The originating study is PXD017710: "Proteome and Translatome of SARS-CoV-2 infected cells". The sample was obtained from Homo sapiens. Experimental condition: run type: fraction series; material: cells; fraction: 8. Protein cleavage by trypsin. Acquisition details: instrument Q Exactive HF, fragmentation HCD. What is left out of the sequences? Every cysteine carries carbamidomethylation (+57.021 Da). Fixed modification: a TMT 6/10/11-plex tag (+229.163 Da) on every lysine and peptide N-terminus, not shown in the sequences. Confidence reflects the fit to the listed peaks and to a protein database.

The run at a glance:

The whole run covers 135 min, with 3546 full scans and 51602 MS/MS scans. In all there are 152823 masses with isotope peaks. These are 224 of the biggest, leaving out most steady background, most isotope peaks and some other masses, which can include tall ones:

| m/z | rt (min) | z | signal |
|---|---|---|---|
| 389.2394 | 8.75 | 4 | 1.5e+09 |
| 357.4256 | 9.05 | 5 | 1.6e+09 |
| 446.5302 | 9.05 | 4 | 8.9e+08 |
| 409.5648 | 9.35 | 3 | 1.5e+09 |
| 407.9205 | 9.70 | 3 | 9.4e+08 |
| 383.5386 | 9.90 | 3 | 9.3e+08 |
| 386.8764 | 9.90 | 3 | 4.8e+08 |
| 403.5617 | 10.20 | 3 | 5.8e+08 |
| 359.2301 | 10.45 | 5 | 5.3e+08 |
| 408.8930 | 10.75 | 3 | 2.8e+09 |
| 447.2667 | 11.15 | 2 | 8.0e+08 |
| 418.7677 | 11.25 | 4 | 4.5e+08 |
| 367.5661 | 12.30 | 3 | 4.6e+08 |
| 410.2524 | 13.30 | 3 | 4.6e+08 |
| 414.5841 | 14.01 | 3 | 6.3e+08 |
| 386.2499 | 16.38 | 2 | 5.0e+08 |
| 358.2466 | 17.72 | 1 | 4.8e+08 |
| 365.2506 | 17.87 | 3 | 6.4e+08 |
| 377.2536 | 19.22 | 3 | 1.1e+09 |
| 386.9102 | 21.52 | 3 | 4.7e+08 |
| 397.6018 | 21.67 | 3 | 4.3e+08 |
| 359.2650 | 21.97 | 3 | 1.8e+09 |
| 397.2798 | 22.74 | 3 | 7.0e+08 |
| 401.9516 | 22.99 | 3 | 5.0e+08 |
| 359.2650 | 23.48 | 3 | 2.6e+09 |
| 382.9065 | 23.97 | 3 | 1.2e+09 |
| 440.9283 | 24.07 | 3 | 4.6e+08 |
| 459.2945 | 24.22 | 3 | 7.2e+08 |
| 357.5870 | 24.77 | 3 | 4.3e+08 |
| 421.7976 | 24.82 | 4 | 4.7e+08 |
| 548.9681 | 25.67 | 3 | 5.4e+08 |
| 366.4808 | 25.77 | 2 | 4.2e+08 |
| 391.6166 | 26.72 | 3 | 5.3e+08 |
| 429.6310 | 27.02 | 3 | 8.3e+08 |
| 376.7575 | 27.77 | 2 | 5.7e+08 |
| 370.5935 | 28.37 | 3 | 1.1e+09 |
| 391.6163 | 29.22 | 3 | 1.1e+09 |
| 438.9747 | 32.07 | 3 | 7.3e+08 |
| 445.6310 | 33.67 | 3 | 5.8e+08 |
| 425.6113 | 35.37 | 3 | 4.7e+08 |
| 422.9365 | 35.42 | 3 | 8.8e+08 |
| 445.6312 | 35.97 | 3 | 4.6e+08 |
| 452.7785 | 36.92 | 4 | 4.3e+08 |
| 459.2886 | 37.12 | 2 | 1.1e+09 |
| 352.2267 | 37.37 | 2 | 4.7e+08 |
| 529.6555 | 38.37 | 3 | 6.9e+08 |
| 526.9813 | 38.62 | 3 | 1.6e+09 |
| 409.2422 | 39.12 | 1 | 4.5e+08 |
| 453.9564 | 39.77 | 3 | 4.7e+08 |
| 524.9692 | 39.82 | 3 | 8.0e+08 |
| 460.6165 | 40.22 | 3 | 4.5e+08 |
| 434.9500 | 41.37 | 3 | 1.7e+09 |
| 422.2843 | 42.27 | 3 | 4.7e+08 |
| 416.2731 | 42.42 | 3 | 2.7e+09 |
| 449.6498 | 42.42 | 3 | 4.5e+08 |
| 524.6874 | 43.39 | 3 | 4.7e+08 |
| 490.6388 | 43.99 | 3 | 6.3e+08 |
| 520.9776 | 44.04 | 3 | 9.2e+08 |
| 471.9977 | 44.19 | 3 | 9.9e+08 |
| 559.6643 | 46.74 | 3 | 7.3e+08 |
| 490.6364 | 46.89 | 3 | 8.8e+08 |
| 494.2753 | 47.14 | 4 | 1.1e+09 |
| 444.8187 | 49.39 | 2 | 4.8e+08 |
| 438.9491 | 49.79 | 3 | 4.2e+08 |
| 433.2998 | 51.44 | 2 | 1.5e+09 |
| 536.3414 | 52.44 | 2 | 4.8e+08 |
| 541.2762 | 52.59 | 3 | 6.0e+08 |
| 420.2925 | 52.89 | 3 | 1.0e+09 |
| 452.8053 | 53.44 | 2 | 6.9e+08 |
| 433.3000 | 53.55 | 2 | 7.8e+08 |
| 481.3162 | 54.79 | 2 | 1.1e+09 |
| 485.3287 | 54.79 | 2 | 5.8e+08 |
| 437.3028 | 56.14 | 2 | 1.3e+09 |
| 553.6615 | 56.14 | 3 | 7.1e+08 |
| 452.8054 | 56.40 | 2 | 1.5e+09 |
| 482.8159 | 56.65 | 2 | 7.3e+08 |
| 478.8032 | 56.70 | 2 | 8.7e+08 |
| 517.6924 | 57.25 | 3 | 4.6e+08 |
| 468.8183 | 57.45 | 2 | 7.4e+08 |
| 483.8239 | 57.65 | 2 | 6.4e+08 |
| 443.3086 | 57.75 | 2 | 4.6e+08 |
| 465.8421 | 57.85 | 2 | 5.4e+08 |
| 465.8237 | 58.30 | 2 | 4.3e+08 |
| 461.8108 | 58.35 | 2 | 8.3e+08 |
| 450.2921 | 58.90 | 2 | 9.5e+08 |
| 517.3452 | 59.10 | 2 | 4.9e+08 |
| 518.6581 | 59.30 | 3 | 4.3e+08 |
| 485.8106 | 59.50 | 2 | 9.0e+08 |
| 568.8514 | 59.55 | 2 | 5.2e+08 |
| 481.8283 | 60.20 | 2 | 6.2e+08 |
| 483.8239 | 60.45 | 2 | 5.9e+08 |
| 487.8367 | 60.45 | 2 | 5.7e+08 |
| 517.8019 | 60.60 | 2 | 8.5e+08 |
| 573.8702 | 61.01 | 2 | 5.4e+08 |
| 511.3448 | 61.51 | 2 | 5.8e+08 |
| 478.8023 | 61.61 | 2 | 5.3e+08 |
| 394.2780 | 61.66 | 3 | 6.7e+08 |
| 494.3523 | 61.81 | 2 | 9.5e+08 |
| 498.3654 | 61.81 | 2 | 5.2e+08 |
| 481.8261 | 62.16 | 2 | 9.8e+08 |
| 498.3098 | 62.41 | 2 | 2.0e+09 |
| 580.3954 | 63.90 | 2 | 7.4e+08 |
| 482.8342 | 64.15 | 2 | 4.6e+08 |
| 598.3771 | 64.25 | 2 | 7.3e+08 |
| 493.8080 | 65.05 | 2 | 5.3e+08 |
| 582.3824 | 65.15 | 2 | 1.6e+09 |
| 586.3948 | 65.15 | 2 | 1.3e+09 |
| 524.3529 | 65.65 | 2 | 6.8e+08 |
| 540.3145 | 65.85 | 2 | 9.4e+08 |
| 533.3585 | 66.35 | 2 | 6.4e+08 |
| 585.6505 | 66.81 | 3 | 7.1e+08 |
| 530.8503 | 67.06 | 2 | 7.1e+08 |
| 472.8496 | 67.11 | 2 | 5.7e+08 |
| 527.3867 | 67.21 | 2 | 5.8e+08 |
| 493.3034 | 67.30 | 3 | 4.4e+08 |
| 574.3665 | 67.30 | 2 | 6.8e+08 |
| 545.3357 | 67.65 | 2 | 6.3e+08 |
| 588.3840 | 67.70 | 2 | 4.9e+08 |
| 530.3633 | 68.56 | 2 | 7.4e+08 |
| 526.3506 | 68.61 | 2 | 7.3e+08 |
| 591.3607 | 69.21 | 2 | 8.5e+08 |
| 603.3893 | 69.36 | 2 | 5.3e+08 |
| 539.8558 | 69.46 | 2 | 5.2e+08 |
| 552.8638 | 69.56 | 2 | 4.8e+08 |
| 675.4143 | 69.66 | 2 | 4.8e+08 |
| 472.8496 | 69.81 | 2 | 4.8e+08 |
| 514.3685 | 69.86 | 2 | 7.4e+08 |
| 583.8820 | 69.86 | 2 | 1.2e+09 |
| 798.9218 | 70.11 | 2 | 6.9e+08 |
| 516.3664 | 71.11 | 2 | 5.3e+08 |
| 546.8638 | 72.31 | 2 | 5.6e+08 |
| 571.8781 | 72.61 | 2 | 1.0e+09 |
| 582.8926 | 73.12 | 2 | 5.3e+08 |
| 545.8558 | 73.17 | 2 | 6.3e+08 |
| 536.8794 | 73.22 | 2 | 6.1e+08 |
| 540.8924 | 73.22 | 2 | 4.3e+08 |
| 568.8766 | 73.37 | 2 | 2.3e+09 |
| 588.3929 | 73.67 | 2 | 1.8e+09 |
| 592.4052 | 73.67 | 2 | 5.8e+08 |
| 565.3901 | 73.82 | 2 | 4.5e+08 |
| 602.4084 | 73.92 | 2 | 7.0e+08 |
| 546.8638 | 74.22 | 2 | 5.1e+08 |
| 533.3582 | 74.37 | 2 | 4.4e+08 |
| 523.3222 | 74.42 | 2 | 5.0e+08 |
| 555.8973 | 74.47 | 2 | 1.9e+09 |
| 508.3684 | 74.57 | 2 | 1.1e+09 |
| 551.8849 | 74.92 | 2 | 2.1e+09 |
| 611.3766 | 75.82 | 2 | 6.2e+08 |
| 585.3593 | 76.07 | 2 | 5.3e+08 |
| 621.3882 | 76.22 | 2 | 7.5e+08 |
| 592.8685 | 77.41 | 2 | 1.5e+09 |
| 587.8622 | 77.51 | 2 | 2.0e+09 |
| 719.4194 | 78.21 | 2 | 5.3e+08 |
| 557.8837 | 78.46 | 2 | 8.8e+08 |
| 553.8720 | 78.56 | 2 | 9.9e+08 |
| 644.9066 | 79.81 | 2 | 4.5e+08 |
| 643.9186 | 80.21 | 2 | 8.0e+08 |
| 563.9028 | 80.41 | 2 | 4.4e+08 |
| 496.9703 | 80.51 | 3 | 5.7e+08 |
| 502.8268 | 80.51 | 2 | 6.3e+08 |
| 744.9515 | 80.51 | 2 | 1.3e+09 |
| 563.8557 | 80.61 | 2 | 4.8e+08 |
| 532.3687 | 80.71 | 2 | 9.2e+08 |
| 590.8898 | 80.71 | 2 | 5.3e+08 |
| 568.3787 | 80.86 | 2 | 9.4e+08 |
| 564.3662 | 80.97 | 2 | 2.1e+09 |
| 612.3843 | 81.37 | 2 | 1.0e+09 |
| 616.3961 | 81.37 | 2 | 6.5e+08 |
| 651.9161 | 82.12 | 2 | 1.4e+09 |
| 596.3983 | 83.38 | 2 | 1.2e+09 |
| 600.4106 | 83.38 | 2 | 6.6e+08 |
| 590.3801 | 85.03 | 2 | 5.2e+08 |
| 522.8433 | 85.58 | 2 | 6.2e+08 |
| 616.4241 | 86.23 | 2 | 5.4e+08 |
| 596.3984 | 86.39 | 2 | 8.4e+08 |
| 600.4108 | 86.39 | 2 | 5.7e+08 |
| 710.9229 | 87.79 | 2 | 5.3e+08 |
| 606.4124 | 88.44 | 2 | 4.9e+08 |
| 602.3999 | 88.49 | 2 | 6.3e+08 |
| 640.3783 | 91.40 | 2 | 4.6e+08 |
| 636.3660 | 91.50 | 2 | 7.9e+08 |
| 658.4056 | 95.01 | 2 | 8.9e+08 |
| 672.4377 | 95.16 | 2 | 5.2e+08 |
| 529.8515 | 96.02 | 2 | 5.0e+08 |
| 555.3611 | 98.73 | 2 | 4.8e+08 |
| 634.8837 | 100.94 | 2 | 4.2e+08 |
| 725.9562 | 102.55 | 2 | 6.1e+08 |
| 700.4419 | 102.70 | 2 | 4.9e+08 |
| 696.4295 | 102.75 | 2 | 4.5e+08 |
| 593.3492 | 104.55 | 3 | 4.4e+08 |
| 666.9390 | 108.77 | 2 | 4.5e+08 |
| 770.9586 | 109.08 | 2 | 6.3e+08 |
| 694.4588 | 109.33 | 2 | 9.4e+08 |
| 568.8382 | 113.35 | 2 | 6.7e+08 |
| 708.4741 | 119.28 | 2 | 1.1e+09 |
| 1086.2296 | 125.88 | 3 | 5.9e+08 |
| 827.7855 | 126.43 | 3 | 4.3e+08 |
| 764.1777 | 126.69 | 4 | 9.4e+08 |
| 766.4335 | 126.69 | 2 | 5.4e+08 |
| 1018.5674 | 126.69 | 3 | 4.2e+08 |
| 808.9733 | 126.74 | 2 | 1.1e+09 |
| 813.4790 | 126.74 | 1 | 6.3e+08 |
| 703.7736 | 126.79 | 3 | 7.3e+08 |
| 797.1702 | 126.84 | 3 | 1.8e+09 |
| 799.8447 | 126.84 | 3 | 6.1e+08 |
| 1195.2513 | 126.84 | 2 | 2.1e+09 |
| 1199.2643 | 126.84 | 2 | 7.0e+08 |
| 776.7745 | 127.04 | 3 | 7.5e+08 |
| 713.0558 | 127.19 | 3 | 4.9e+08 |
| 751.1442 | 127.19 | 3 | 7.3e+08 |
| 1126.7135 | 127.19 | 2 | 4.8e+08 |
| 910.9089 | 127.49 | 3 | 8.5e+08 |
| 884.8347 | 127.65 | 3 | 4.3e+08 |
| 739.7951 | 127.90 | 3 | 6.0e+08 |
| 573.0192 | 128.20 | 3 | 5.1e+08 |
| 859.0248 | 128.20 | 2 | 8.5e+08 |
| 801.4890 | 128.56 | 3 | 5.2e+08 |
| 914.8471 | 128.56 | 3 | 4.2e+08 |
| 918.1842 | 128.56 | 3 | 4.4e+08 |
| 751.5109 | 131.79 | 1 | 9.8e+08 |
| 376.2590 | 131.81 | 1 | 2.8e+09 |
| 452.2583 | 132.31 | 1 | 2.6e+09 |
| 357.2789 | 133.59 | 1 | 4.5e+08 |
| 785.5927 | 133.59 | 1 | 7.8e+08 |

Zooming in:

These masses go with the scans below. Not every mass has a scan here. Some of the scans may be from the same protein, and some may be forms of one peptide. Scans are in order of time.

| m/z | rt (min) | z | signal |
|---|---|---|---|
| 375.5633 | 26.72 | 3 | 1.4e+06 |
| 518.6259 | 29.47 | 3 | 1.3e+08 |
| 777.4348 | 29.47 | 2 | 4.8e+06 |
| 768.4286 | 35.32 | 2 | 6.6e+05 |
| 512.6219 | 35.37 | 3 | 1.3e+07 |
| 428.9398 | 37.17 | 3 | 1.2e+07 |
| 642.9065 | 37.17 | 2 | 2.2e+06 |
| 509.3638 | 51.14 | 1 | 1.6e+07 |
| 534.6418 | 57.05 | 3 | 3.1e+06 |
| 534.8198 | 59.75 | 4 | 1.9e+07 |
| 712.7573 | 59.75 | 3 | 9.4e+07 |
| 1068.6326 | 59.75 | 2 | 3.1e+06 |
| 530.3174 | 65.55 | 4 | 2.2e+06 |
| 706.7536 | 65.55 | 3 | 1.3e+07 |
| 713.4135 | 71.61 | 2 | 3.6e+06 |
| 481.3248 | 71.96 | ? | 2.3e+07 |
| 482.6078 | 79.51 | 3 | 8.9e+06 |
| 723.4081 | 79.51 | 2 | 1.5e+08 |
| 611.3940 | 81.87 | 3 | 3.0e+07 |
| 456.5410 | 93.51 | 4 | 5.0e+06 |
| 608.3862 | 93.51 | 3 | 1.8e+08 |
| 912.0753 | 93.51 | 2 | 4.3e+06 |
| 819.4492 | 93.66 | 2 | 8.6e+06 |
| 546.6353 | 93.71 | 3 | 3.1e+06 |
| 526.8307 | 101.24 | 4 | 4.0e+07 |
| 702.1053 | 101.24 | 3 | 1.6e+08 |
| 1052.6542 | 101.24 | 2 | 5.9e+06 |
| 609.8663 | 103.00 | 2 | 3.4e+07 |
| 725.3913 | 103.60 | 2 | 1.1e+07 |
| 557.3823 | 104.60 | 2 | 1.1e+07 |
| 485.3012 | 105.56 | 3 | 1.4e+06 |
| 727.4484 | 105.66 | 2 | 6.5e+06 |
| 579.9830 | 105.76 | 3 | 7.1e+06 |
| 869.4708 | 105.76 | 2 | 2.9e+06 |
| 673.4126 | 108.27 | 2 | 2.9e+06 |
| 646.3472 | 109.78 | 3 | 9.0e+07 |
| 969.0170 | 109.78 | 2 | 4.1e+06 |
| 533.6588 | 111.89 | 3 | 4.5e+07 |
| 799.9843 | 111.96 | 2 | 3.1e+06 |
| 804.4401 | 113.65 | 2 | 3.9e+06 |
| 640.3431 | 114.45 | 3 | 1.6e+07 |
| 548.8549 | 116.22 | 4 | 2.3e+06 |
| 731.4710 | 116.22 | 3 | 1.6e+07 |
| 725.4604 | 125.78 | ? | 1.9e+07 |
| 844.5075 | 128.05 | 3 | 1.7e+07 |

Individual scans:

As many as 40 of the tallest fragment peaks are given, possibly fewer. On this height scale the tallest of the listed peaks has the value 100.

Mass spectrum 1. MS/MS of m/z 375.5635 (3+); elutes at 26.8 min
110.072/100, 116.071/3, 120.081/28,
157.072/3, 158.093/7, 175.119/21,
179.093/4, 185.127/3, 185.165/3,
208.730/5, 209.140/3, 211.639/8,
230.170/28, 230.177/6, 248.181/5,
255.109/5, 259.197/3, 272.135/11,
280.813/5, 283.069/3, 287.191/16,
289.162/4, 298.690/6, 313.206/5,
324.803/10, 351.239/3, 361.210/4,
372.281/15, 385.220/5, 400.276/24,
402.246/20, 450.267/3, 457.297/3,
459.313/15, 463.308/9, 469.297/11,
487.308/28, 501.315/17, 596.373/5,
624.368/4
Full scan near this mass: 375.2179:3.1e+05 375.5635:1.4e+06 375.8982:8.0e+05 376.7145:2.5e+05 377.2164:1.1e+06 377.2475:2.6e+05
Match: GLSHVLNR
Reliability: near certain
Other contenders: none found
Peaks accounted for: imm. H = 110.072; y1-17 = 158.093; y1 = 175.119; whole tag = 230.170; a1 = 259.197; y2-17 = 272.135; b1 = 287.191; y2 = 289.162; a2 = 372.281; y3-17 = 385.220; b2 = 400.276; y3 = 402.246; a3 = 459.313; b3-18 = 469.297; b3 = 487.308; y4 = 501.315; a4 = 596.373; b4 = 624.368

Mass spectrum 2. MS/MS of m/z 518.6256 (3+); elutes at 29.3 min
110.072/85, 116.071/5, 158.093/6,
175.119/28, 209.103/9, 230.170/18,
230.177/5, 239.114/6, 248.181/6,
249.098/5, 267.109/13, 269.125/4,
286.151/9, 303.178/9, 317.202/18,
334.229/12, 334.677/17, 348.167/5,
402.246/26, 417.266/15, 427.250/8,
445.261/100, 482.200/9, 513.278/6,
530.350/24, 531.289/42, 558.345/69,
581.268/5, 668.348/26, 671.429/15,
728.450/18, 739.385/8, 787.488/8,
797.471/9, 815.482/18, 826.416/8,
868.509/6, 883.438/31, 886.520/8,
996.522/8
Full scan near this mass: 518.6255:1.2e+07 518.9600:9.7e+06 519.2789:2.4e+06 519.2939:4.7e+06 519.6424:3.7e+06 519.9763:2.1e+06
Match: SQLLGSAHEVQR
Reliability: near certain
Other contenders: none found
Peaks accounted for: imm. H = 110.072; y1-17 = 158.093; y1 = 175.119; AH internal = 209.103; whole tag = 230.170; HE-28 internal = 239.114; HE-18 internal = 249.098; HE internal = 267.109; y2-17 = 286.151; y2 = 303.178; b1 = 317.202; y5(2+) = 334.677; y3 = 402.246; a2 = 417.266; b2-18 = 427.250; b2 = 445.261; y4-18 = 513.278; a3 = 530.350; y4 = 531.289; b3 = 558.345; y5 = 668.348; b4 = 671.429; b5 = 728.450; y6 = 739.385; a6 = 787.488; b6-18 = 797.471; b6 = 815.482; y7 = 826.416; b7-18 = 868.509; y8 = 883.438; b7 = 886.520; y9 = 996.522

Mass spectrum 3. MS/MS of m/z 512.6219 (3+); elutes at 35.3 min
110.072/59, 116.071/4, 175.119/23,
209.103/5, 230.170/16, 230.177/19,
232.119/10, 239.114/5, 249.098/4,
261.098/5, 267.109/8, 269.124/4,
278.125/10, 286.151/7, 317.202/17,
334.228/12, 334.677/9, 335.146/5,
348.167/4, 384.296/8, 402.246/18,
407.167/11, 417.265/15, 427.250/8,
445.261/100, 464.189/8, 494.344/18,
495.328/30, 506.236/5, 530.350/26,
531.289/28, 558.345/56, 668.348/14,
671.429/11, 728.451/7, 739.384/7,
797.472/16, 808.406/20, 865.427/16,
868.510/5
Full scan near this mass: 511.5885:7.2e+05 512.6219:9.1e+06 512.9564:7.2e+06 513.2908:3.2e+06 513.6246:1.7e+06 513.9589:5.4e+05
Compared with scan 2, this peptide measures about 18.01 Da lighter. Recurring here: that scan's b4, b5, y1, y3, y4, y5, y5(2+) and y6. Moved by the same mass: scan 2's b6 to 797.472, b7 to 868.510, y7 to 808.406, y8 to 865.427.
Match: SQLLGS(-h2o)AHEVQR
Reliability: very likely
Other contenders: none found
Peaks accounted for: imm. H = 110.072; y1 = 175.119; AH internal = 209.103; whole tag = 230.170; HE-28 internal = 239.114; HE-18 internal = 249.098; HE internal = 267.109; S(-h2o)AH internal = 278.125; y2-17 = 286.151; b1 = 317.202; y5(2+) = 334.677; GS(-h2o)AH internal = 335.146; y3 = 402.246; S(-h2o)AHE internal = 407.167; a2 = 417.265; b2-18 = 427.250; b2 = 445.261; a3 = 530.350; y4 = 531.289; b3 = 558.345; y5 = 668.348; b4 = 671.429; b5 = 728.451; y6 = 739.384; b6 = 797.472; y7 = 808.406; y8 = 865.427; b7 = 868.510

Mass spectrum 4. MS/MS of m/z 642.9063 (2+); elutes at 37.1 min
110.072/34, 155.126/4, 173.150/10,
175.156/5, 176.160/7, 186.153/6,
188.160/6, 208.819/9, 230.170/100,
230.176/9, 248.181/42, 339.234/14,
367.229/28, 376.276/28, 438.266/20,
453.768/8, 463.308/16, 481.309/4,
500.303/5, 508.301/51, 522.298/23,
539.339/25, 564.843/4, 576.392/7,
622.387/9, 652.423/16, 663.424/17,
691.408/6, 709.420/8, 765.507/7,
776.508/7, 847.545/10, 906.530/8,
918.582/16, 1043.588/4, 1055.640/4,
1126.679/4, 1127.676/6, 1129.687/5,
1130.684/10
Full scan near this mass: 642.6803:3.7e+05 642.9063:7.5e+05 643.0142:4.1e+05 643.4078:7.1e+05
Match: HAALSLSK
Reliability: near certain
Other contenders: none found
Peaks accounted for: imm. H = 110.072; whole tag = 230.170; a1 = 339.234; b1 = 367.229; y1 = 376.276; b2 = 438.266; y2 = 463.308; a3 = 481.309; y3 = 576.392; b4 = 622.387; y4 = 663.424; b5-18 = 691.408; b5 = 709.420; y5 = 776.508; y6 = 847.545; y7 = 918.582

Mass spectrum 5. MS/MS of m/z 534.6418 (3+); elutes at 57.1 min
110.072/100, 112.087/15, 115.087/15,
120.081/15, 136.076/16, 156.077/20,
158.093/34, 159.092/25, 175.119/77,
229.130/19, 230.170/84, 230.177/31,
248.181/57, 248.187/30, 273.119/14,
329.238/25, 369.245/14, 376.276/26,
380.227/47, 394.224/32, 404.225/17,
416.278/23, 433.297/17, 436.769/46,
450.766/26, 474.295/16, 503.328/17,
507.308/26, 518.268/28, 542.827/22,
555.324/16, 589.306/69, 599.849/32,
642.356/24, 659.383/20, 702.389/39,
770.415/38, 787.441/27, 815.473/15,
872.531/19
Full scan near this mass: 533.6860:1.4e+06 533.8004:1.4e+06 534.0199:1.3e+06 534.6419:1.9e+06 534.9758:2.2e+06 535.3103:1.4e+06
Match: RWSQLLANSAAR
Reliability: near certain
Other contenders: none found
Peaks accounted for: imm. R-17 = 112.087; y1-17 = 158.093; imm. W = 159.092; y1 = 175.119; y2-17 = 229.130; whole tag = 230.170; ANS internal = 273.119; b4(2+) = 394.224; y4 = 404.225; b5(2+) = 450.766; b6(2+) = 507.308; y5 = 518.268; b7(2+) = 542.827; b2-17 = 555.324; y6 = 589.306; b8(2+) = 599.849; b3-17 = 642.356; b3 = 659.383; y7 = 702.389; b4-17 = 770.415; b4 = 787.441; y8 = 815.473

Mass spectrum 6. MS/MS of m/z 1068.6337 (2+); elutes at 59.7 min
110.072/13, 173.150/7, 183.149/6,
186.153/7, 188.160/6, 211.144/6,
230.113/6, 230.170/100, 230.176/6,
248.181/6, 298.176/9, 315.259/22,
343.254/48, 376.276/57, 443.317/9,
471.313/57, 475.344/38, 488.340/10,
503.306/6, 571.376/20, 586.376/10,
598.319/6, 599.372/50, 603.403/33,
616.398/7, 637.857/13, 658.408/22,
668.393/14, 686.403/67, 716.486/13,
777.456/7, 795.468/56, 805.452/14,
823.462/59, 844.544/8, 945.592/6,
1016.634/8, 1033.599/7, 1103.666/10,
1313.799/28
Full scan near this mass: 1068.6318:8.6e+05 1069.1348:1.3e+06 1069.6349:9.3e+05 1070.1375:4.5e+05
Match: LQQSHPLSATQIQVK
Reliability: near certain
Other contenders: none found
Peaks accounted for: imm. H = 110.072; PL-28 internal = 183.149; PL internal = 211.144; TQ internal = 230.113; whole tag = 230.170; PLS internal = 298.176; a1 = 315.259; b1 = 343.254; y1 = 376.276; a2 = 443.317; b2 = 471.313; y2 = 475.344; a3 = 571.376; y3-17 = 586.376; PLSATQ internal = 598.319; b3 = 599.372; y3 = 603.403; b10-18(2+) = 637.857; a4 = 658.408; b4-18 = 668.393; b4 = 686.403; y4 = 716.486; a5 = 795.468; b5-18 = 805.452; b5 = 823.462; y5 = 844.544; y6 = 945.592; y7 = 1016.634; b7 = 1033.599; y8 = 1103.666; y10 = 1313.799

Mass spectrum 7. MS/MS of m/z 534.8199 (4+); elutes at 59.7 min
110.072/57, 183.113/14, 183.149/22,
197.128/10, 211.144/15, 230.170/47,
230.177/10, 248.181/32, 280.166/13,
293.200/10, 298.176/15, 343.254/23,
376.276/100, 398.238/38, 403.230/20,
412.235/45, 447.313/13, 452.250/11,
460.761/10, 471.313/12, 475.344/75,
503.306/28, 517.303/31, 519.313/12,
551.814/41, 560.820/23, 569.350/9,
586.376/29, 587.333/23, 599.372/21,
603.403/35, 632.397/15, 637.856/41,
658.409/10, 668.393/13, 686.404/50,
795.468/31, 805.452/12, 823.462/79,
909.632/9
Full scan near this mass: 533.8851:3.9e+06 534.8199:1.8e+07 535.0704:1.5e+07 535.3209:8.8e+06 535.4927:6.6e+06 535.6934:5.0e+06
The same neutral mass as scan 6, in a different charge state and at about the same time. Shared peaks include scan 6's b1, b2, b3, b4, b5, y1, y2 and y3.
Match: LQQSHPLSATQIQVK
Reliability: near certain
Other contenders: none found
Peaks accounted for: imm. H = 110.072; PL-28 internal = 183.149; PL internal = 211.144; whole tag = 230.170; PLS-18 internal = 280.166; PLS internal = 298.176; b1 = 343.254; y1 = 376.276; b5-18(2+) = 403.230; b5(2+) = 412.235; b6-17(2+) = 452.250; b6(2+) = 460.761; b2 = 471.313; y2 = 475.344; b7(2+) = 517.303; b8-18(2+) = 551.814; b8(2+) = 560.820; y3-17 = 586.376; b9-18(2+) = 587.333; b3 = 599.372; y3 = 603.403; b10-18(2+) = 637.856; a4 = 658.409; b4-18 = 668.393; b4 = 686.404; a5 = 795.468; b5-18 = 805.452; b5 = 823.462

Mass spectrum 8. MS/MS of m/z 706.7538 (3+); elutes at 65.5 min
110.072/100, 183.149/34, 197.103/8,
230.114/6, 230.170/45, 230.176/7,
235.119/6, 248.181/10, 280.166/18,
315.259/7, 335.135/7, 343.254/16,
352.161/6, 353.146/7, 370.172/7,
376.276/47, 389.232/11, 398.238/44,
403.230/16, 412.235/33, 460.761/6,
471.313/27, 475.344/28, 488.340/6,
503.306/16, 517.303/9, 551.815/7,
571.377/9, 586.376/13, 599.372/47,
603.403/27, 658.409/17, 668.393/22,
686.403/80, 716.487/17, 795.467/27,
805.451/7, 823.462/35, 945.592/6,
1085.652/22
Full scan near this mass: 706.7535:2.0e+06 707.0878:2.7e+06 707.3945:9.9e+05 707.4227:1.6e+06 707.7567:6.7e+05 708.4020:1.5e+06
Against scan 7, this peptide measures about 18.01 Da lighter. The peaks in common include scan 7's b4, b5, b5(2+), b6(2+), b7(2+), y1, y2 and y3. Moved by the same mass, divided by the ion's charge: scan 7's b8(2+) to 551.815.
Match: LQQSHPLS(-h2o)ATQIQVK
Reliability: very likely
Other contenders: none found
Peaks accounted for: imm. H = 110.072; TQ internal = 230.114; whole tag = 230.170; HP internal = 235.119; PLS(-h2o) internal = 280.166; a1 = 315.259; b1 = 343.254; S(-h2o)ATQ internal = 370.172; y1 = 376.276; b5-18(2+) = 403.230; b5(2+) = 412.235; b6(2+) = 460.761; b2 = 471.313; y2 = 475.344; b7(2+) = 517.303; b8(2+) = 551.815; a3 = 571.377; y3-17 = 586.376; b3 = 599.372; y3 = 603.403; a4 = 658.409; b4-18 = 668.393; b4 = 686.403; y4 = 716.487; a5 = 795.467; b5-18 = 805.451; b5 = 823.462; y6 = 945.592; y8 = 1085.652

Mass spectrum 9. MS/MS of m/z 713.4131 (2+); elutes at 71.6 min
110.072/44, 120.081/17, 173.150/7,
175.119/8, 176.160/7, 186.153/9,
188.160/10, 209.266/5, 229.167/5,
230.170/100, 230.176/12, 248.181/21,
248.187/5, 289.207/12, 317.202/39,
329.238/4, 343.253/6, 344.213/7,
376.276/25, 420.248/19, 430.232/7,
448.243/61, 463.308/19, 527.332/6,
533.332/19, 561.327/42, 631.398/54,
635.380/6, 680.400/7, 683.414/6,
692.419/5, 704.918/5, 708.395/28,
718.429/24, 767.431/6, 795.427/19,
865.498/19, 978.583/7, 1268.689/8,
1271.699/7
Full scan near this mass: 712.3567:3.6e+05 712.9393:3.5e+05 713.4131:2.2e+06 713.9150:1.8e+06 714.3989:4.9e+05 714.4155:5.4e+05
Match: SMIFSPASK
Reliability: near certain
Other contenders: none found
Peaks accounted for: imm. F = 120.081; whole tag = 230.170; a1 = 289.207; b1 = 317.202; y1 = 376.276; a2 = 420.248; b2-18 = 430.232; b2 = 448.243; y2 = 463.308; a3 = 533.332; b3 = 561.327; y4 = 631.398; a4 = 680.400; b4 = 708.395; y5 = 718.429; a5 = 767.431; b5 = 795.427; y6 = 865.498; y7 = 978.583

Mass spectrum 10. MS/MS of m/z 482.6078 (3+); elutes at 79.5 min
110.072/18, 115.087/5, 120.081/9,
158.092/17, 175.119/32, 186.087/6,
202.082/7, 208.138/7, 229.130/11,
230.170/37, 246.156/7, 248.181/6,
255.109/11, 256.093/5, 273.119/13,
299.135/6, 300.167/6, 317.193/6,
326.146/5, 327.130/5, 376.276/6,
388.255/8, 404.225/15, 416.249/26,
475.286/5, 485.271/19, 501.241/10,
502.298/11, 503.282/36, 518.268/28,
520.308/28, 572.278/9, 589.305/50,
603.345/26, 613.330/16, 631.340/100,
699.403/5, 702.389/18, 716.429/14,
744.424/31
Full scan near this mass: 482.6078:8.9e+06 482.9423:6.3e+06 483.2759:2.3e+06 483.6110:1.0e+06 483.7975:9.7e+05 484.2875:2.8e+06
Against scan 5, this peptide measures about 156.10 Da lighter. The peaks in common include that scan's y1, y4, y5, y6 and y7. Shifted by that mass: scan 5's b3 to 503.282 (b2 here), b4 to 631.340 (b3 here).
Match: WSQLLANSAAR
Reliability: near certain
Other contenders: none found
Peaks accounted for: y1-17 = 158.092; y1 = 175.119; AN internal = 186.087; NS internal = 202.082; y2-17 = 229.130; whole tag = 230.170; y2 = 246.156; ANS-18 internal = 255.109; ANS internal = 273.119; y3-17 = 300.167; y3 = 317.193; a1 = 388.255; y4 = 404.225; b1 = 416.249; a2 = 475.286; b2-18 = 485.271; y5-17 = 501.241; b2 = 503.282; y5 = 518.268; y6-17 = 572.278; y6 = 589.305; a3 = 603.345; b3-18 = 613.330; b3 = 631.340; y7 = 702.389; a4 = 716.429; b4 = 744.424

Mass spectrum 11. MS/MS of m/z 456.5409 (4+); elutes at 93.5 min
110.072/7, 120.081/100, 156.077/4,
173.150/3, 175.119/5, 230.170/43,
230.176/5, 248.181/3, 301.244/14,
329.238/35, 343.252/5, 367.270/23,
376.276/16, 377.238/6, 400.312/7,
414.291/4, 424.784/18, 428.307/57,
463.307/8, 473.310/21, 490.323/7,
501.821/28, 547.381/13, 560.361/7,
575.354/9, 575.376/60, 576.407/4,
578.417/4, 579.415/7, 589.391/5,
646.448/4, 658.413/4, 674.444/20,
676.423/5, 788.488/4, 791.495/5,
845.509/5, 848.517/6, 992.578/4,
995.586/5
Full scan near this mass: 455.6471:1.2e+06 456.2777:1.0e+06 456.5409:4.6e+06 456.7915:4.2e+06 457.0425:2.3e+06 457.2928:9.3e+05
Match: VVFVFGPDKK
Reliability: near certain
Other contenders: none found
Peaks accounted for: imm. F = 120.081; whole tag = 230.170; a1 = 301.244; b1 = 329.238; y2(2+) = 367.270; y1 = 376.276; a2 = 400.312; y3(2+) = 424.784; b2 = 428.307; y4(2+) = 473.310; y5(2+) = 501.821; a3 = 547.381; y6(2+) = 575.354; b3 = 575.376; a4 = 646.448; b4 = 674.444

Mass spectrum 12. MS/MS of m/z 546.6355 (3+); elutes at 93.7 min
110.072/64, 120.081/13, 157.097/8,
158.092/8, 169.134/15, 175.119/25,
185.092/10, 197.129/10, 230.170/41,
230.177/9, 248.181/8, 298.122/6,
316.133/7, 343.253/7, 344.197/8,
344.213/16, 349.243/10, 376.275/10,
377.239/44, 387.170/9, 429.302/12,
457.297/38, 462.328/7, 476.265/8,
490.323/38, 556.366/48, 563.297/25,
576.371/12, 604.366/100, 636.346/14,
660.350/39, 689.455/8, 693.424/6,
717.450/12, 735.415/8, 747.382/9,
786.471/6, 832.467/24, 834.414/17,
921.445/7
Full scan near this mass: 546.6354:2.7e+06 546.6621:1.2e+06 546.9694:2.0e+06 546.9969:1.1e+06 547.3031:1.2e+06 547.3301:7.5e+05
Match: FLNLSSSPSMAVR
Reliability: near certain
Other contenders: none found
Peaks accounted for: imm. F = 120.081; SP-28 internal = 157.097; y1-17 = 158.092; y1 = 175.119; SP internal = 185.092; whole tag = 230.170; PSM-18 internal = 298.122; PSM internal = 316.133; a1 = 349.243; b1 = 377.239; PSMA internal = 387.170; a2 = 462.328; y4 = 476.265; b2 = 490.323; y5 = 563.297; a3 = 576.371; b3 = 604.366; y6 = 660.350; a4 = 689.455; b4 = 717.450; y7 = 747.382; b5-18 = 786.471; y8 = 834.414; y9 = 921.445

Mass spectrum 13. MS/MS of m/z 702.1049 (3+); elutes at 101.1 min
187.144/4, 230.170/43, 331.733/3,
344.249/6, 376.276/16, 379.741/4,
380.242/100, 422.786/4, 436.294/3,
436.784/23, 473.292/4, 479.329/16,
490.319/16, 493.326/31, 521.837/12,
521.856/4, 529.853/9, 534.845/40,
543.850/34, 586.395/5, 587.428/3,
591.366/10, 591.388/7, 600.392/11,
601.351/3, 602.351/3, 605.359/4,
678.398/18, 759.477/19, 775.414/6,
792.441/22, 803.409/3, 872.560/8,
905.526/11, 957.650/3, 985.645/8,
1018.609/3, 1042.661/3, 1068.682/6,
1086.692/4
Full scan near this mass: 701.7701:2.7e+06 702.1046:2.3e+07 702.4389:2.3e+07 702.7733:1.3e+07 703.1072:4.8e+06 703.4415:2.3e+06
Match: KGDILTLLNSTNK
Reliability: near certain
Other contenders: none found
Peaks accounted for: whole tag = 230.170; y1 = 376.276; b3(2+) = 380.242; b4(2+) = 436.784; y2-17 = 473.292; y2 = 490.319; b5(2+) = 493.326; b6-18(2+) = 534.845; b6(2+) = 543.850; b1 = 587.428; y3 = 591.366; b7-18(2+) = 591.388; b7(2+) = 600.392; y4 = 678.398; b3 = 759.477; y5-17 = 775.414; y5 = 792.441; b4 = 872.560; y6 = 905.526; a5 = 957.650; b5 = 985.645; y7 = 1018.609; b6-18 = 1068.682; b6 = 1086.692

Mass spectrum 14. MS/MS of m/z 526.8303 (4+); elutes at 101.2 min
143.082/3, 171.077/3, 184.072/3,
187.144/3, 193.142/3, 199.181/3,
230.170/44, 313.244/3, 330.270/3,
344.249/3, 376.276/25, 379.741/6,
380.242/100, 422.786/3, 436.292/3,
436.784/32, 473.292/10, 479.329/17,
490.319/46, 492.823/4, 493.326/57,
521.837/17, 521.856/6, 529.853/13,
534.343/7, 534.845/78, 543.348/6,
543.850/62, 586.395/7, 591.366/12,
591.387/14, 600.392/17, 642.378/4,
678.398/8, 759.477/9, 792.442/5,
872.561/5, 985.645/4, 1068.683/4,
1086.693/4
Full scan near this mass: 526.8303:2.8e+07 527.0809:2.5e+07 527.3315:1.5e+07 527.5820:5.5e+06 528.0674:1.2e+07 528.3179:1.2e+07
The same neutral mass as scan 13, at another charge and at about the same time. Shared peaks include that scan's b6, b6(2+), b7(2+), y1, y2, y3, y4 and y5.
Match: KGDILTLLNSTNK
Reliability: near certain
Other contenders: none found
Peaks accounted for: whole tag = 230.170; y1 = 376.276; b3(2+) = 380.242; b4(2+) = 436.784; y2-17 = 473.292; y2 = 490.319; b5(2+) = 493.326; b6-18(2+) = 534.845; b6(2+) = 543.850; y3 = 591.366; b7-18(2+) = 591.387; b7(2+) = 600.392; y4 = 678.398; b3 = 759.477; y5 = 792.442; b4 = 872.561; b5 = 985.645; b6-18 = 1068.683; b6 = 1086.693

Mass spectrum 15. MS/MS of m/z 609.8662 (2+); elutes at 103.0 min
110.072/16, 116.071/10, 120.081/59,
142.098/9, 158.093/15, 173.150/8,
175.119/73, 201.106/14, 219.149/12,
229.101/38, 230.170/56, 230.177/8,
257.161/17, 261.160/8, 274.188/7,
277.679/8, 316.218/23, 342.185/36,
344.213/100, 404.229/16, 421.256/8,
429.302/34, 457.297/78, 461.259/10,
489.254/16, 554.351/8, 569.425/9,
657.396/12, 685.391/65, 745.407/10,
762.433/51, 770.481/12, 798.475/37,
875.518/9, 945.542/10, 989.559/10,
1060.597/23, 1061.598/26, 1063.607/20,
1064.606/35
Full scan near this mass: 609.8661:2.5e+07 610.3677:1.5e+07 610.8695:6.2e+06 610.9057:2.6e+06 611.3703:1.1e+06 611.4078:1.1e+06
Match: NIPMLFVR
Reliability: near certain
Other contenders: none found
Peaks accounted for: imm. F = 120.081; y1-17 = 158.093; y1 = 175.119; PM-28 internal = 201.106; PM internal = 229.101; whole tag = 230.170; y2-17 = 257.161; LF internal = 261.160; y2 = 274.188; a1 = 316.218; IPM internal = 342.185; b1 = 344.213; y3-17 = 404.229; y3 = 421.256; a2 = 429.302; b2 = 457.297; PMLF internal = 489.254; b3 = 554.351; a4 = 657.396; b4 = 685.391; y6-17 = 745.407; y6 = 762.433; a5 = 770.481; b5 = 798.475; y7 = 875.518; b6 = 945.542

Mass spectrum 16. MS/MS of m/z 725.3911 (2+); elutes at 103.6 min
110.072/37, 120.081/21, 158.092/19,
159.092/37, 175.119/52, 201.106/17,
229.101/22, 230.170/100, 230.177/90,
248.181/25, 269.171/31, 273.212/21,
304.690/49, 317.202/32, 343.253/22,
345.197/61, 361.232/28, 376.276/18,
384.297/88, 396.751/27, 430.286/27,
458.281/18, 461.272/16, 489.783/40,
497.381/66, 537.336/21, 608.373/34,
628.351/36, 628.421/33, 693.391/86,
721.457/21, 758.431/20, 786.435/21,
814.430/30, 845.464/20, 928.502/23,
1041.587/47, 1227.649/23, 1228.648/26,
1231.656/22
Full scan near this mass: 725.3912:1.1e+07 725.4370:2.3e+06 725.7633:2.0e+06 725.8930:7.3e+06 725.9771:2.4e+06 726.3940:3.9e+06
Match: DLM(ox)SWINGIR
Reliability: near certain
Other contenders: none found
Peaks accounted for: y1-17 = 158.092; imm. W = 159.092; y1 = 175.119; whole tag = 230.170; a1 = 317.202; b1 = 345.197; a2 = 430.286; b2 = 458.281; b4-64 = 628.351; precursor-64(2+) = 693.391; y6 = 758.431; b5-64 = 814.430; y7 = 845.464; y8-64 = 928.502; y9-64 = 1041.587

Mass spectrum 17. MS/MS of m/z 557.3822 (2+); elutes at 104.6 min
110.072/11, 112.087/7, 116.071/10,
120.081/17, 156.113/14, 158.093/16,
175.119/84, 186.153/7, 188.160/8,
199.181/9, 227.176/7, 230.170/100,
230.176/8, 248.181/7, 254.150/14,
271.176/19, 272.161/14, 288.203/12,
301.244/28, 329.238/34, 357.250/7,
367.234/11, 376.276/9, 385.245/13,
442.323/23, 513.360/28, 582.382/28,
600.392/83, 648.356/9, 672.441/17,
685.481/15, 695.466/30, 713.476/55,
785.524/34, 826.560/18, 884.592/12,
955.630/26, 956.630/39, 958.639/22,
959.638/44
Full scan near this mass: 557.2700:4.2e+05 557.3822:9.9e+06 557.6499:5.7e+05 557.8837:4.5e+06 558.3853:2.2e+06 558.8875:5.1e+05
Match: VLASLIIR
Reliability: near certain
Other contenders: none found
Peaks accounted for: imm. R-17 = 112.087; y1-17 = 158.093; y1 = 175.119; LI-28 internal = 199.181; LI internal = 227.176; whole tag = 230.170; LAS-18 internal = 254.150; y2-17 = 271.176; LAS internal = 272.161; y2 = 288.203; a1 = 301.244; b1 = 329.238; LASL internal = 385.245; b2 = 442.323; b3 = 513.360; b4-18 = 582.382; b4 = 600.392; y6 = 672.441; a5 = 685.481; b5-18 = 695.466; b5 = 713.476; y7 = 785.524; b6 = 826.560

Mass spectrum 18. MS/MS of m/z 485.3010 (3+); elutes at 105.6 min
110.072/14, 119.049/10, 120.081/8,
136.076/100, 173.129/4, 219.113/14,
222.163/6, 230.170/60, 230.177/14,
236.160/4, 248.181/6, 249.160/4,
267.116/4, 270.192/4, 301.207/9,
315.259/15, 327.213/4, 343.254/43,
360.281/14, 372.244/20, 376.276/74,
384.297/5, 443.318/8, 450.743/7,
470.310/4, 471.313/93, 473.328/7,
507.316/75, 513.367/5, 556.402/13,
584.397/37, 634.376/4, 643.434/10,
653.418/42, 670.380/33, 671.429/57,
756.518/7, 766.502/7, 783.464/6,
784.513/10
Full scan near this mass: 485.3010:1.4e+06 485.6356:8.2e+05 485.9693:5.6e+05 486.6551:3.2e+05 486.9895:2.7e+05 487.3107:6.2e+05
Match: LQLSLYMK
Reliability: near certain
Other contenders: none found
Peaks accounted for: imm. Y = 136.076; whole tag = 230.170; a1 = 315.259; b1 = 343.254; y1 = 376.276; a2 = 443.318; b2 = 471.313; y2 = 507.316; a3 = 556.402; b3 = 584.397; a4 = 643.434; b4-18 = 653.418; y3 = 670.380; b4 = 671.429; a5 = 756.518; b5-18 = 766.502; y4 = 783.464; b5 = 784.513

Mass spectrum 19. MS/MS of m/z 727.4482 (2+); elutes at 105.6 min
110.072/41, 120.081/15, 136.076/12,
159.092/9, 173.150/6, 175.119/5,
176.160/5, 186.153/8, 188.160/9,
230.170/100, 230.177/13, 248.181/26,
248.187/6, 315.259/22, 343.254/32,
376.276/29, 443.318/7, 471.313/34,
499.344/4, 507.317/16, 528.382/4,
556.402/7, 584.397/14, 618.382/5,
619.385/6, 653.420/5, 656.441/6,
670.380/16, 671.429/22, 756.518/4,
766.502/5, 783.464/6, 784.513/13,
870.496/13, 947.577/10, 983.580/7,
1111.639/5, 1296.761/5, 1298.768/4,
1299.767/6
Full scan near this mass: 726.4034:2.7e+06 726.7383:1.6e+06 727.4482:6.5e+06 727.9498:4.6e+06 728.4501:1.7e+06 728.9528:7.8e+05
The same neutral mass as scan 18, at another charge and at about the same time. The peaks in common include that scan's b2, b3, b4, b5, y1, y2, y3 and y4.
Match: LQLSLYMK
Reliability: near certain
Other contenders: none found
Peaks accounted for: imm. Y = 136.076; whole tag = 230.170; a1 = 315.259; b1 = 343.254; y1 = 376.276; a2 = 443.318; b2 = 471.313; y2 = 507.317; a3 = 556.402; b3 = 584.397; b4-18 = 653.420; y3 = 670.380; b4 = 671.429; a5 = 756.518; b5-18 = 766.502; y4 = 783.464; b5 = 784.513; y5 = 870.496; b6 = 947.577; y6 = 983.580; y7 = 1111.639

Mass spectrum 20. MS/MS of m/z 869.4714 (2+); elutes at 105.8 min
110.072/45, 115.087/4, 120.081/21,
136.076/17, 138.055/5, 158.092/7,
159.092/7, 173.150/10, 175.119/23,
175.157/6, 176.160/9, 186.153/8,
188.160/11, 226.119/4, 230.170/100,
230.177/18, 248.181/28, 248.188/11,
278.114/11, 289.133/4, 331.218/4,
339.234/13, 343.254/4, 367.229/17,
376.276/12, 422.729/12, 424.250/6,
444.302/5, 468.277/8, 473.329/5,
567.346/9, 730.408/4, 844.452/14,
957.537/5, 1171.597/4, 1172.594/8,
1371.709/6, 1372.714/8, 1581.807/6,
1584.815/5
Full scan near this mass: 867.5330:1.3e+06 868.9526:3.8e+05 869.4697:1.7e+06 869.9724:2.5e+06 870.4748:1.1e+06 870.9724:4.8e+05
Match: HTVYNIITNFMR
Reliability: near certain
Other contenders: none found
Peaks accounted for: imm. H = 110.072; imm. F = 120.081; imm. Y = 136.076; y1-17 = 158.092; y1 = 175.119; whole tag = 230.170; y2-17 = 289.133; a1 = 339.234; b1 = 367.229; b2 = 468.277; b3 = 567.346; b4 = 730.408; b5 = 844.452; b6 = 957.537; y9 = 1171.597; y11 = 1371.709; y11 iso1 = 1372.714

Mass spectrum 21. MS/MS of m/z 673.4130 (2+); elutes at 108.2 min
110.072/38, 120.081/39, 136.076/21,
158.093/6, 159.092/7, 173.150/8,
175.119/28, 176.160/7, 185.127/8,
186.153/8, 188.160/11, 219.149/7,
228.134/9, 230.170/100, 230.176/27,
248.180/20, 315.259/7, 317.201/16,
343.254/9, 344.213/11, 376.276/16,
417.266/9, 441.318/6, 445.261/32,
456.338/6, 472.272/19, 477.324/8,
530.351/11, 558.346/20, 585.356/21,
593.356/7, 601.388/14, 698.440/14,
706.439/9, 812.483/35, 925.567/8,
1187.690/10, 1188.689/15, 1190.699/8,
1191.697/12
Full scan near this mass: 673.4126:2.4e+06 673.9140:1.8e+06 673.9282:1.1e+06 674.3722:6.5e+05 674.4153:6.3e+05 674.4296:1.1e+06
Match: NQLLNIFVR
Reliability: near certain
Other contenders: none found
Peaks accounted for: imm. F = 120.081; y1-17 = 158.093; y1 = 175.119; whole tag = 230.170; b1 = 344.213; b2 = 472.272; b3 = 585.356; b4 = 698.440; b5 = 812.483; b6 = 925.567

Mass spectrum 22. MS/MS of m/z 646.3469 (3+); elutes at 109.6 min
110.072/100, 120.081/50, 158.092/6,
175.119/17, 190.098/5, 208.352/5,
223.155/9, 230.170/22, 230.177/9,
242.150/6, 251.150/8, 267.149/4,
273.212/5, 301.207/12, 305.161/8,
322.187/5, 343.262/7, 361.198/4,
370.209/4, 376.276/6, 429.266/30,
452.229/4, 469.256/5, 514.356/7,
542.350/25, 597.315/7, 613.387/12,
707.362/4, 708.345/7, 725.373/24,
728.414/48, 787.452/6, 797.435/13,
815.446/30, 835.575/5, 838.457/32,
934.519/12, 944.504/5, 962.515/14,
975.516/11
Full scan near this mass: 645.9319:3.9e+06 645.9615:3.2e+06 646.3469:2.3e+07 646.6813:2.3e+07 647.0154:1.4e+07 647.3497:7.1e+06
Match: AQLADSFHLQQFFR
Reliability: near certain
Other contenders: none found
Peaks accounted for: imm. H = 110.072; imm. F = 120.081; y1-17 = 158.092; y1 = 175.119; HL-28 internal = 223.155; whole tag = 230.170; QL internal = 242.150; HL internal = 251.150; a1 = 273.212; b1 = 301.207; y2-17 = 305.161; y2 = 322.187; LQQ internal = 370.209; b2 = 429.266; y3-17 = 452.229; y3 = 469.256; a3 = 514.356; b3 = 542.350; y4 = 597.315; b4 = 613.387; y5-17 = 708.345; y5 = 725.373; b5 = 728.414; a6 = 787.452; b6-18 = 797.435; b6 = 815.446; y6 = 838.457; a7 = 934.519; b7-18 = 944.504; b7 = 962.515; y7 = 975.516

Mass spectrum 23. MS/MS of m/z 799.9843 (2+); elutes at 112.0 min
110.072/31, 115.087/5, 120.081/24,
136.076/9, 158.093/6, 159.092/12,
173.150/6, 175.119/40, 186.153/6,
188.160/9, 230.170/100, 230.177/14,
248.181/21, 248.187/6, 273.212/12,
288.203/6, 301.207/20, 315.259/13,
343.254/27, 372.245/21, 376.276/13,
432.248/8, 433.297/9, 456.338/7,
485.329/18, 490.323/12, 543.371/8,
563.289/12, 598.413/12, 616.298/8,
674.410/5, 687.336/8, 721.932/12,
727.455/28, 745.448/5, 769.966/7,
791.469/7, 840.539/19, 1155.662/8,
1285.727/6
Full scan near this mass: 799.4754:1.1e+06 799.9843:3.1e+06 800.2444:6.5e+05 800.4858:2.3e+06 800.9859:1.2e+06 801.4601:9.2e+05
Match: AALLELWELRR
Reliability: near certain
Other contenders: none found
Peaks accounted for: y1-17 = 158.093; imm. W = 159.092; y1 = 175.119; whole tag = 230.170; a1 = 273.212; b1 = 301.207; b2 = 372.245; b3 = 485.329; b4 = 598.413; b5 = 727.455; precursor-17(2+) = 791.469; b6 = 840.539; b8 = 1155.662

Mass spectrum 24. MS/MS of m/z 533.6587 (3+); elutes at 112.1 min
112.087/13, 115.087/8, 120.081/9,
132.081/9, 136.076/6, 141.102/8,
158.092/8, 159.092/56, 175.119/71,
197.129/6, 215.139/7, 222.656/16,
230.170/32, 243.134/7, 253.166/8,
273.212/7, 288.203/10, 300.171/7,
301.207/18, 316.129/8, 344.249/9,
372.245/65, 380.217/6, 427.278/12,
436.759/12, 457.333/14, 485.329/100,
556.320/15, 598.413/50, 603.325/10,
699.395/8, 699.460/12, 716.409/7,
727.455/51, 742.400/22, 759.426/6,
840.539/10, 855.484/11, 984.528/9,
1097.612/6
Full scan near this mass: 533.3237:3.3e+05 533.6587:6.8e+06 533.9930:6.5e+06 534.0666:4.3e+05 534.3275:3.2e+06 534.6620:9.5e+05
Same neutral mass as scan 23, at another charge and at about the same time. The peaks in common include that scan's b1, b2, b3, b4, b5, b6 and y1.
Match: AALLELWELRR
Reliability: near certain
Other contenders: none found
Peaks accounted for: imm. R-17 = 112.087; y1-17 = 158.092; imm. W = 159.092; y1 = 175.119; LE-28 internal = 215.139; y3(2+) = 222.656; whole tag = 230.170; LE internal = 243.134; a1 = 273.212; LW internal = 300.171; b1 = 301.207; WE internal = 316.129; a2 = 344.249; b2 = 372.245; y5(2+) = 380.217; y3-17 = 427.278; y6(2+) = 436.759; a3 = 457.333; b3 = 485.329; y4-17 = 556.320; b4 = 598.413; a5 = 699.460; b5 = 727.455; y5-17 = 742.400; y5 = 759.426; b6 = 840.539; y6-17 = 855.484; y7-17 = 984.528; y8-17 = 1097.612

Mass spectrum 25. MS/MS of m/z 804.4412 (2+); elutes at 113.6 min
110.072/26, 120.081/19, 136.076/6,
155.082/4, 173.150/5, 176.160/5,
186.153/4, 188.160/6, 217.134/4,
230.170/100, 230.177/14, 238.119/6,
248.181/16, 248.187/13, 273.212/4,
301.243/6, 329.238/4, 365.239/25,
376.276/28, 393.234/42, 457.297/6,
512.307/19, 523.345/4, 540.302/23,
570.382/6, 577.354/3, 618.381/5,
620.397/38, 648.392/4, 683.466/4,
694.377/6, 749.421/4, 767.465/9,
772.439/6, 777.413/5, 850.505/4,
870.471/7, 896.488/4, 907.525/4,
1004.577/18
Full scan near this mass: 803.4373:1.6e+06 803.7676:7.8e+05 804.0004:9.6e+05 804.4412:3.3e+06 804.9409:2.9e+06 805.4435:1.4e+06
Match: YFPGM(ox)FPFK
Reliability: very likely
Other contenders: none found
Peaks accounted for: imm. F = 120.081; imm. Y = 136.076; PG internal = 155.082; whole tag = 230.170; a1 = 365.239; y1 = 376.276; b1 = 393.234; a2 = 512.307; y2 = 523.345; b2 = 540.302; y3 = 620.397; b4 = 694.377; y4 = 767.465; precursor-64(2+) = 772.439; b5-64 = 777.413; y5-64 = 850.505; y6-64 = 907.525; y7-64 = 1004.577

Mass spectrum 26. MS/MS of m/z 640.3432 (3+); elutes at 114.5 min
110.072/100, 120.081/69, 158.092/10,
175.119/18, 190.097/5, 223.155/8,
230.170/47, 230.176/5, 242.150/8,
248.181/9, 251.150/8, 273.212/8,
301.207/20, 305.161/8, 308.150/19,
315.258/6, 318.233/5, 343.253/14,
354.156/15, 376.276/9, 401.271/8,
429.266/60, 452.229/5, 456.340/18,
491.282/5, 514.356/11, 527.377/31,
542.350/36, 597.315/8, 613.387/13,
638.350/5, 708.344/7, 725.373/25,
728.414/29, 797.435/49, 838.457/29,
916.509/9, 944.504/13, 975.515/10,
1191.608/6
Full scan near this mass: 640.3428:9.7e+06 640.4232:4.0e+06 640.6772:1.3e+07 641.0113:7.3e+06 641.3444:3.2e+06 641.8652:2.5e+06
Relative to scan 22, the neutral mass is about 18.01 Da lighter. The peaks in common include that scan's b3, b4, b5, y1, y4, y5, y6 and y7. Moved by the same mass: scan 22's b6 to 797.435, b7 to 944.504.
Match: AQLADS(-h2o)FHLQQFFR
Reliability: very likely
Other contenders: none found
Peaks accounted for: imm. H = 110.072; imm. F = 120.081; y1-17 = 158.092; y1 = 175.119; HL-28 internal = 223.155; whole tag = 230.170; QL internal = 242.150; HL internal = 251.150; a1 = 273.212; b1 = 301.207; y2-17 = 305.161; S(-h2o)FH internal = 354.156; a2 = 401.271; b2 = 429.266; y3-17 = 452.229; a3 = 514.356; b3 = 542.350; y4 = 597.315; b4 = 613.387; y5-17 = 708.344; y5 = 725.373; b5 = 728.414; b6 = 797.435; y6 = 838.457; a7 = 916.509; b7 = 944.504; y7 = 975.515; y9 = 1191.608

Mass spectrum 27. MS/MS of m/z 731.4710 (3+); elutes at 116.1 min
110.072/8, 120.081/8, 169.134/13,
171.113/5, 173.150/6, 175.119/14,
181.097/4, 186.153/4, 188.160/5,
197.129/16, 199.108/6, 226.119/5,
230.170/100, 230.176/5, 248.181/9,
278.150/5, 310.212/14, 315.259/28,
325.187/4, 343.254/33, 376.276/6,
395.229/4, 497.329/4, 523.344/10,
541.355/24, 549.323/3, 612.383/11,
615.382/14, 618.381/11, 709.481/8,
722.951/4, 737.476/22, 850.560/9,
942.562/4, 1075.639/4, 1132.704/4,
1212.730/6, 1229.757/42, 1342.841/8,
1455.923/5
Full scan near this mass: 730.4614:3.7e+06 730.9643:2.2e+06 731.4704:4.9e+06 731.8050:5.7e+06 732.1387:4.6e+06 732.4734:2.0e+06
Match: LPTPVLLPYKPQVIR
Reliability: near certain
Other contenders: none found
Peaks accounted for: PV-28 internal = 169.134; PT-28 internal = 171.113; y1 = 175.119; PT-18 internal = 181.097; PV internal = 197.129; PT internal = 199.108; PQ internal = 226.119; whole tag = 230.170; PVL internal = 310.212; a1 = 315.259; PQV internal = 325.187; b1 = 343.254; PTPV internal = 395.229; b3-18 = 523.344; b3 = 541.355; y5 = 612.383; y8(2+) = 615.382; PYK internal = 618.381; a5 = 709.481; b5 = 737.476; b6 = 850.560; PYKPQV internal = 942.562; y7 = 1132.704; y8-17 = 1212.730; y8 = 1229.757; y9 = 1342.841; y10 = 1455.923

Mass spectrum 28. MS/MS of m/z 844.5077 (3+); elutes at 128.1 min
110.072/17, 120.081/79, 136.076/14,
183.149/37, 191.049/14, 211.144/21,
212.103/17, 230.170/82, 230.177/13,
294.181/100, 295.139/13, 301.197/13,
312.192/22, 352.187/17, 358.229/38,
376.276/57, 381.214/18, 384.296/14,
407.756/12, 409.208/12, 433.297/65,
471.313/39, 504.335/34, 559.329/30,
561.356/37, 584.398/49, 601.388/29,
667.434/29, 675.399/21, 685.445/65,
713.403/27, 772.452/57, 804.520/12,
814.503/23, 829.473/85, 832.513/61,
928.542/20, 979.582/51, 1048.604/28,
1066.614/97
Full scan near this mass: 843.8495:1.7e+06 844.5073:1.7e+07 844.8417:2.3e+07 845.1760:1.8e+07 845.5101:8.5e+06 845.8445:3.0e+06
Match: QIITFFSPLTILVGPNGAGK
Reliability: near certain
Other contenders: none found
Peaks accounted for: imm. F = 120.081; PL-28 internal = 183.149; PL internal = 211.144; PN internal = 212.103; whole tag = 230.170; PLT-18 internal = 294.181; PLT internal = 312.192; b1 = 358.229; y1 = 376.276; y2 = 433.297; b2 = 471.313; y3 = 504.335; y4 = 561.356; b3 = 584.398; b4-18 = 667.434; y5 = 675.399; b4 = 685.445; y6 = 772.452; a5 = 804.520; b5-18 = 814.503; y7 = 829.473; b5 = 832.513; y8 = 928.542; b6 = 979.582; b7-18 = 1048.604; b7 = 1066.614

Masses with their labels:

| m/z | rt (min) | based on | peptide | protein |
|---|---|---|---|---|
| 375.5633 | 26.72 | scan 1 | GLSHVLNR | MMS19 |
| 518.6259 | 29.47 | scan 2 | SQLLGSAHEVQR | SPTAN1 |
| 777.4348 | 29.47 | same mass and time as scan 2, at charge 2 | SQLLGSAHEVQR | SPTAN1 |
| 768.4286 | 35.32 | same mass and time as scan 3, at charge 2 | SQLLGS(-h2o)AHEVQR | SPTAN1 |
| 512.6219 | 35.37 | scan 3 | SQLLGS(-h2o)AHEVQR | SPTAN1 |
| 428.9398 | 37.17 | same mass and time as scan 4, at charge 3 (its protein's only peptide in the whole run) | HAALSLSK | ILKAP (rests on one peptide) |
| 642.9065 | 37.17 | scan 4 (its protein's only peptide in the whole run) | HAALSLSK | ILKAP (rests on one peptide) |
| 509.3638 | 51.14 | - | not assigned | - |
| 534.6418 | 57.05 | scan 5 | RWSQLLANSAAR | SPTAN1 |
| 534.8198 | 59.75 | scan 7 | LQQSHPLSATQIQVK | SPTAN1 |
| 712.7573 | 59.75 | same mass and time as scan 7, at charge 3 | LQQSHPLSATQIQVK | SPTAN1 |
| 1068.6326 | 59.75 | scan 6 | LQQSHPLSATQIQVK | SPTAN1 |
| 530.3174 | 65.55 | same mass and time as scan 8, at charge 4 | LQQSHPLS(-h2o)ATQIQVK | SPTAN1 |
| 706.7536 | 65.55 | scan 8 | LQQSHPLS(-h2o)ATQIQVK | SPTAN1 |
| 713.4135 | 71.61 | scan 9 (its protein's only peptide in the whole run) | SMIFSPASK | STIM2 (rests on one peptide) |
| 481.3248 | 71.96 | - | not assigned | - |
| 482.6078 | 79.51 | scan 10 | WSQLLANSAAR | SPTAN1 |
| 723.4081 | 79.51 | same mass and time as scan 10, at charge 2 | WSQLLANSAAR | SPTAN1 |
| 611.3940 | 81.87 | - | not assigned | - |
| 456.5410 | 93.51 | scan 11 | VVFVFGPDKK | PRDX6 |
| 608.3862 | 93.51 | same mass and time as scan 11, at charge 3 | VVFVFGPDKK | PRDX6 |
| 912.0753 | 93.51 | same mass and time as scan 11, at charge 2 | VVFVFGPDKK | PRDX6 |
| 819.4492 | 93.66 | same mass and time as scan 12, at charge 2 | FLNLSSSPSMAVR | MMS19 |
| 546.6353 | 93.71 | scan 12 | FLNLSSSPSMAVR | MMS19 |
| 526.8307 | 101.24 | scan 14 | KGDILTLLNSTNK | SPTAN1 |
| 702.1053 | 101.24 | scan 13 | KGDILTLLNSTNK | SPTAN1 |
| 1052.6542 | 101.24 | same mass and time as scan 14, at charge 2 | KGDILTLLNSTNK | SPTAN1 |
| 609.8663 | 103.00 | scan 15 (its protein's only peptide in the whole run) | NIPMLFVR | LSM3 (rests on one peptide) |
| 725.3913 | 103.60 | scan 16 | DLM(ox)SWINGIR | SPTAN1 |
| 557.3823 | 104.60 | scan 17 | VLASLIIR | RAD50 |
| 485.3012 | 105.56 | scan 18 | LQLSLYMK | SCARB1 |
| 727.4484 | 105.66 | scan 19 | LQLSLYMK | SCARB1 |
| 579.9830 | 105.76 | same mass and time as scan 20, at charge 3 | HTVYNIITNFMR | MMS19 |
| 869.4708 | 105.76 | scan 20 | HTVYNIITNFMR | MMS19 |
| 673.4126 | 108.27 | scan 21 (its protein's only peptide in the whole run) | NQLLNIFVR | GNPAT (rests on one peptide) |
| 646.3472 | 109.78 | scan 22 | AQLADSFHLQQFFR | SPTAN1 |
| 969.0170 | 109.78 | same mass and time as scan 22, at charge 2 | AQLADSFHLQQFFR | SPTAN1 |
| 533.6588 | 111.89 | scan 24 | AALLELWELRR | SPTAN1 |
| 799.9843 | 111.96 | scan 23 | AALLELWELRR | SPTAN1 |
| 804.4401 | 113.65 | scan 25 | YFPGM(ox)FPFK | SCARB1 |
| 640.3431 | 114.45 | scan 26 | AQLADS(-h2o)FHLQQFFR | SPTAN1 |
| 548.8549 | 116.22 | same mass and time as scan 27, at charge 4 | LPTPVLLPYKPQVIR | MMS19 |
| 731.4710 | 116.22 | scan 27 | LPTPVLLPYKPQVIR | MMS19 |
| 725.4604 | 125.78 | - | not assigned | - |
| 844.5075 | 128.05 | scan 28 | QIITFFSPLTILVGPNGAGK | RAD50 |

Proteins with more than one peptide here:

- Scans 1, 12, 20 and 27: 4 peptides of MMS19 nucleotide excision repair protein homolog (MMS19, Q96T76). These scans cover residues 149-160, 894-901, 959-971 and 984-998 of its 1030 residues.
- Scans 2, 3, 5, 6, 7, 8, 10, 13, 14, 16, 22, 23, 24 and 26: 8 peptides of Spectrin alpha chain, non-erythrocytic 1 (SPTAN1, Q13813). These scans cover residues 321-335, 450-460, 567-580, 990-1002, 1226-1237, 1350-1359 and 2064-2075 of its 2472 residues.
- Scans 17 and 28: 2 peptides of DNA repair protein RAD50 (RAD50, Q92878). These scans cover residues 23-42 and 1207-1214 of its 1312 residues.
- Scans 18, 19 and 25: 2 peptides of Scavenger receptor class B member 1 (SCARB1, Q8WTV0). These scans cover residues 194-202 and 388-395 of its 552 residues.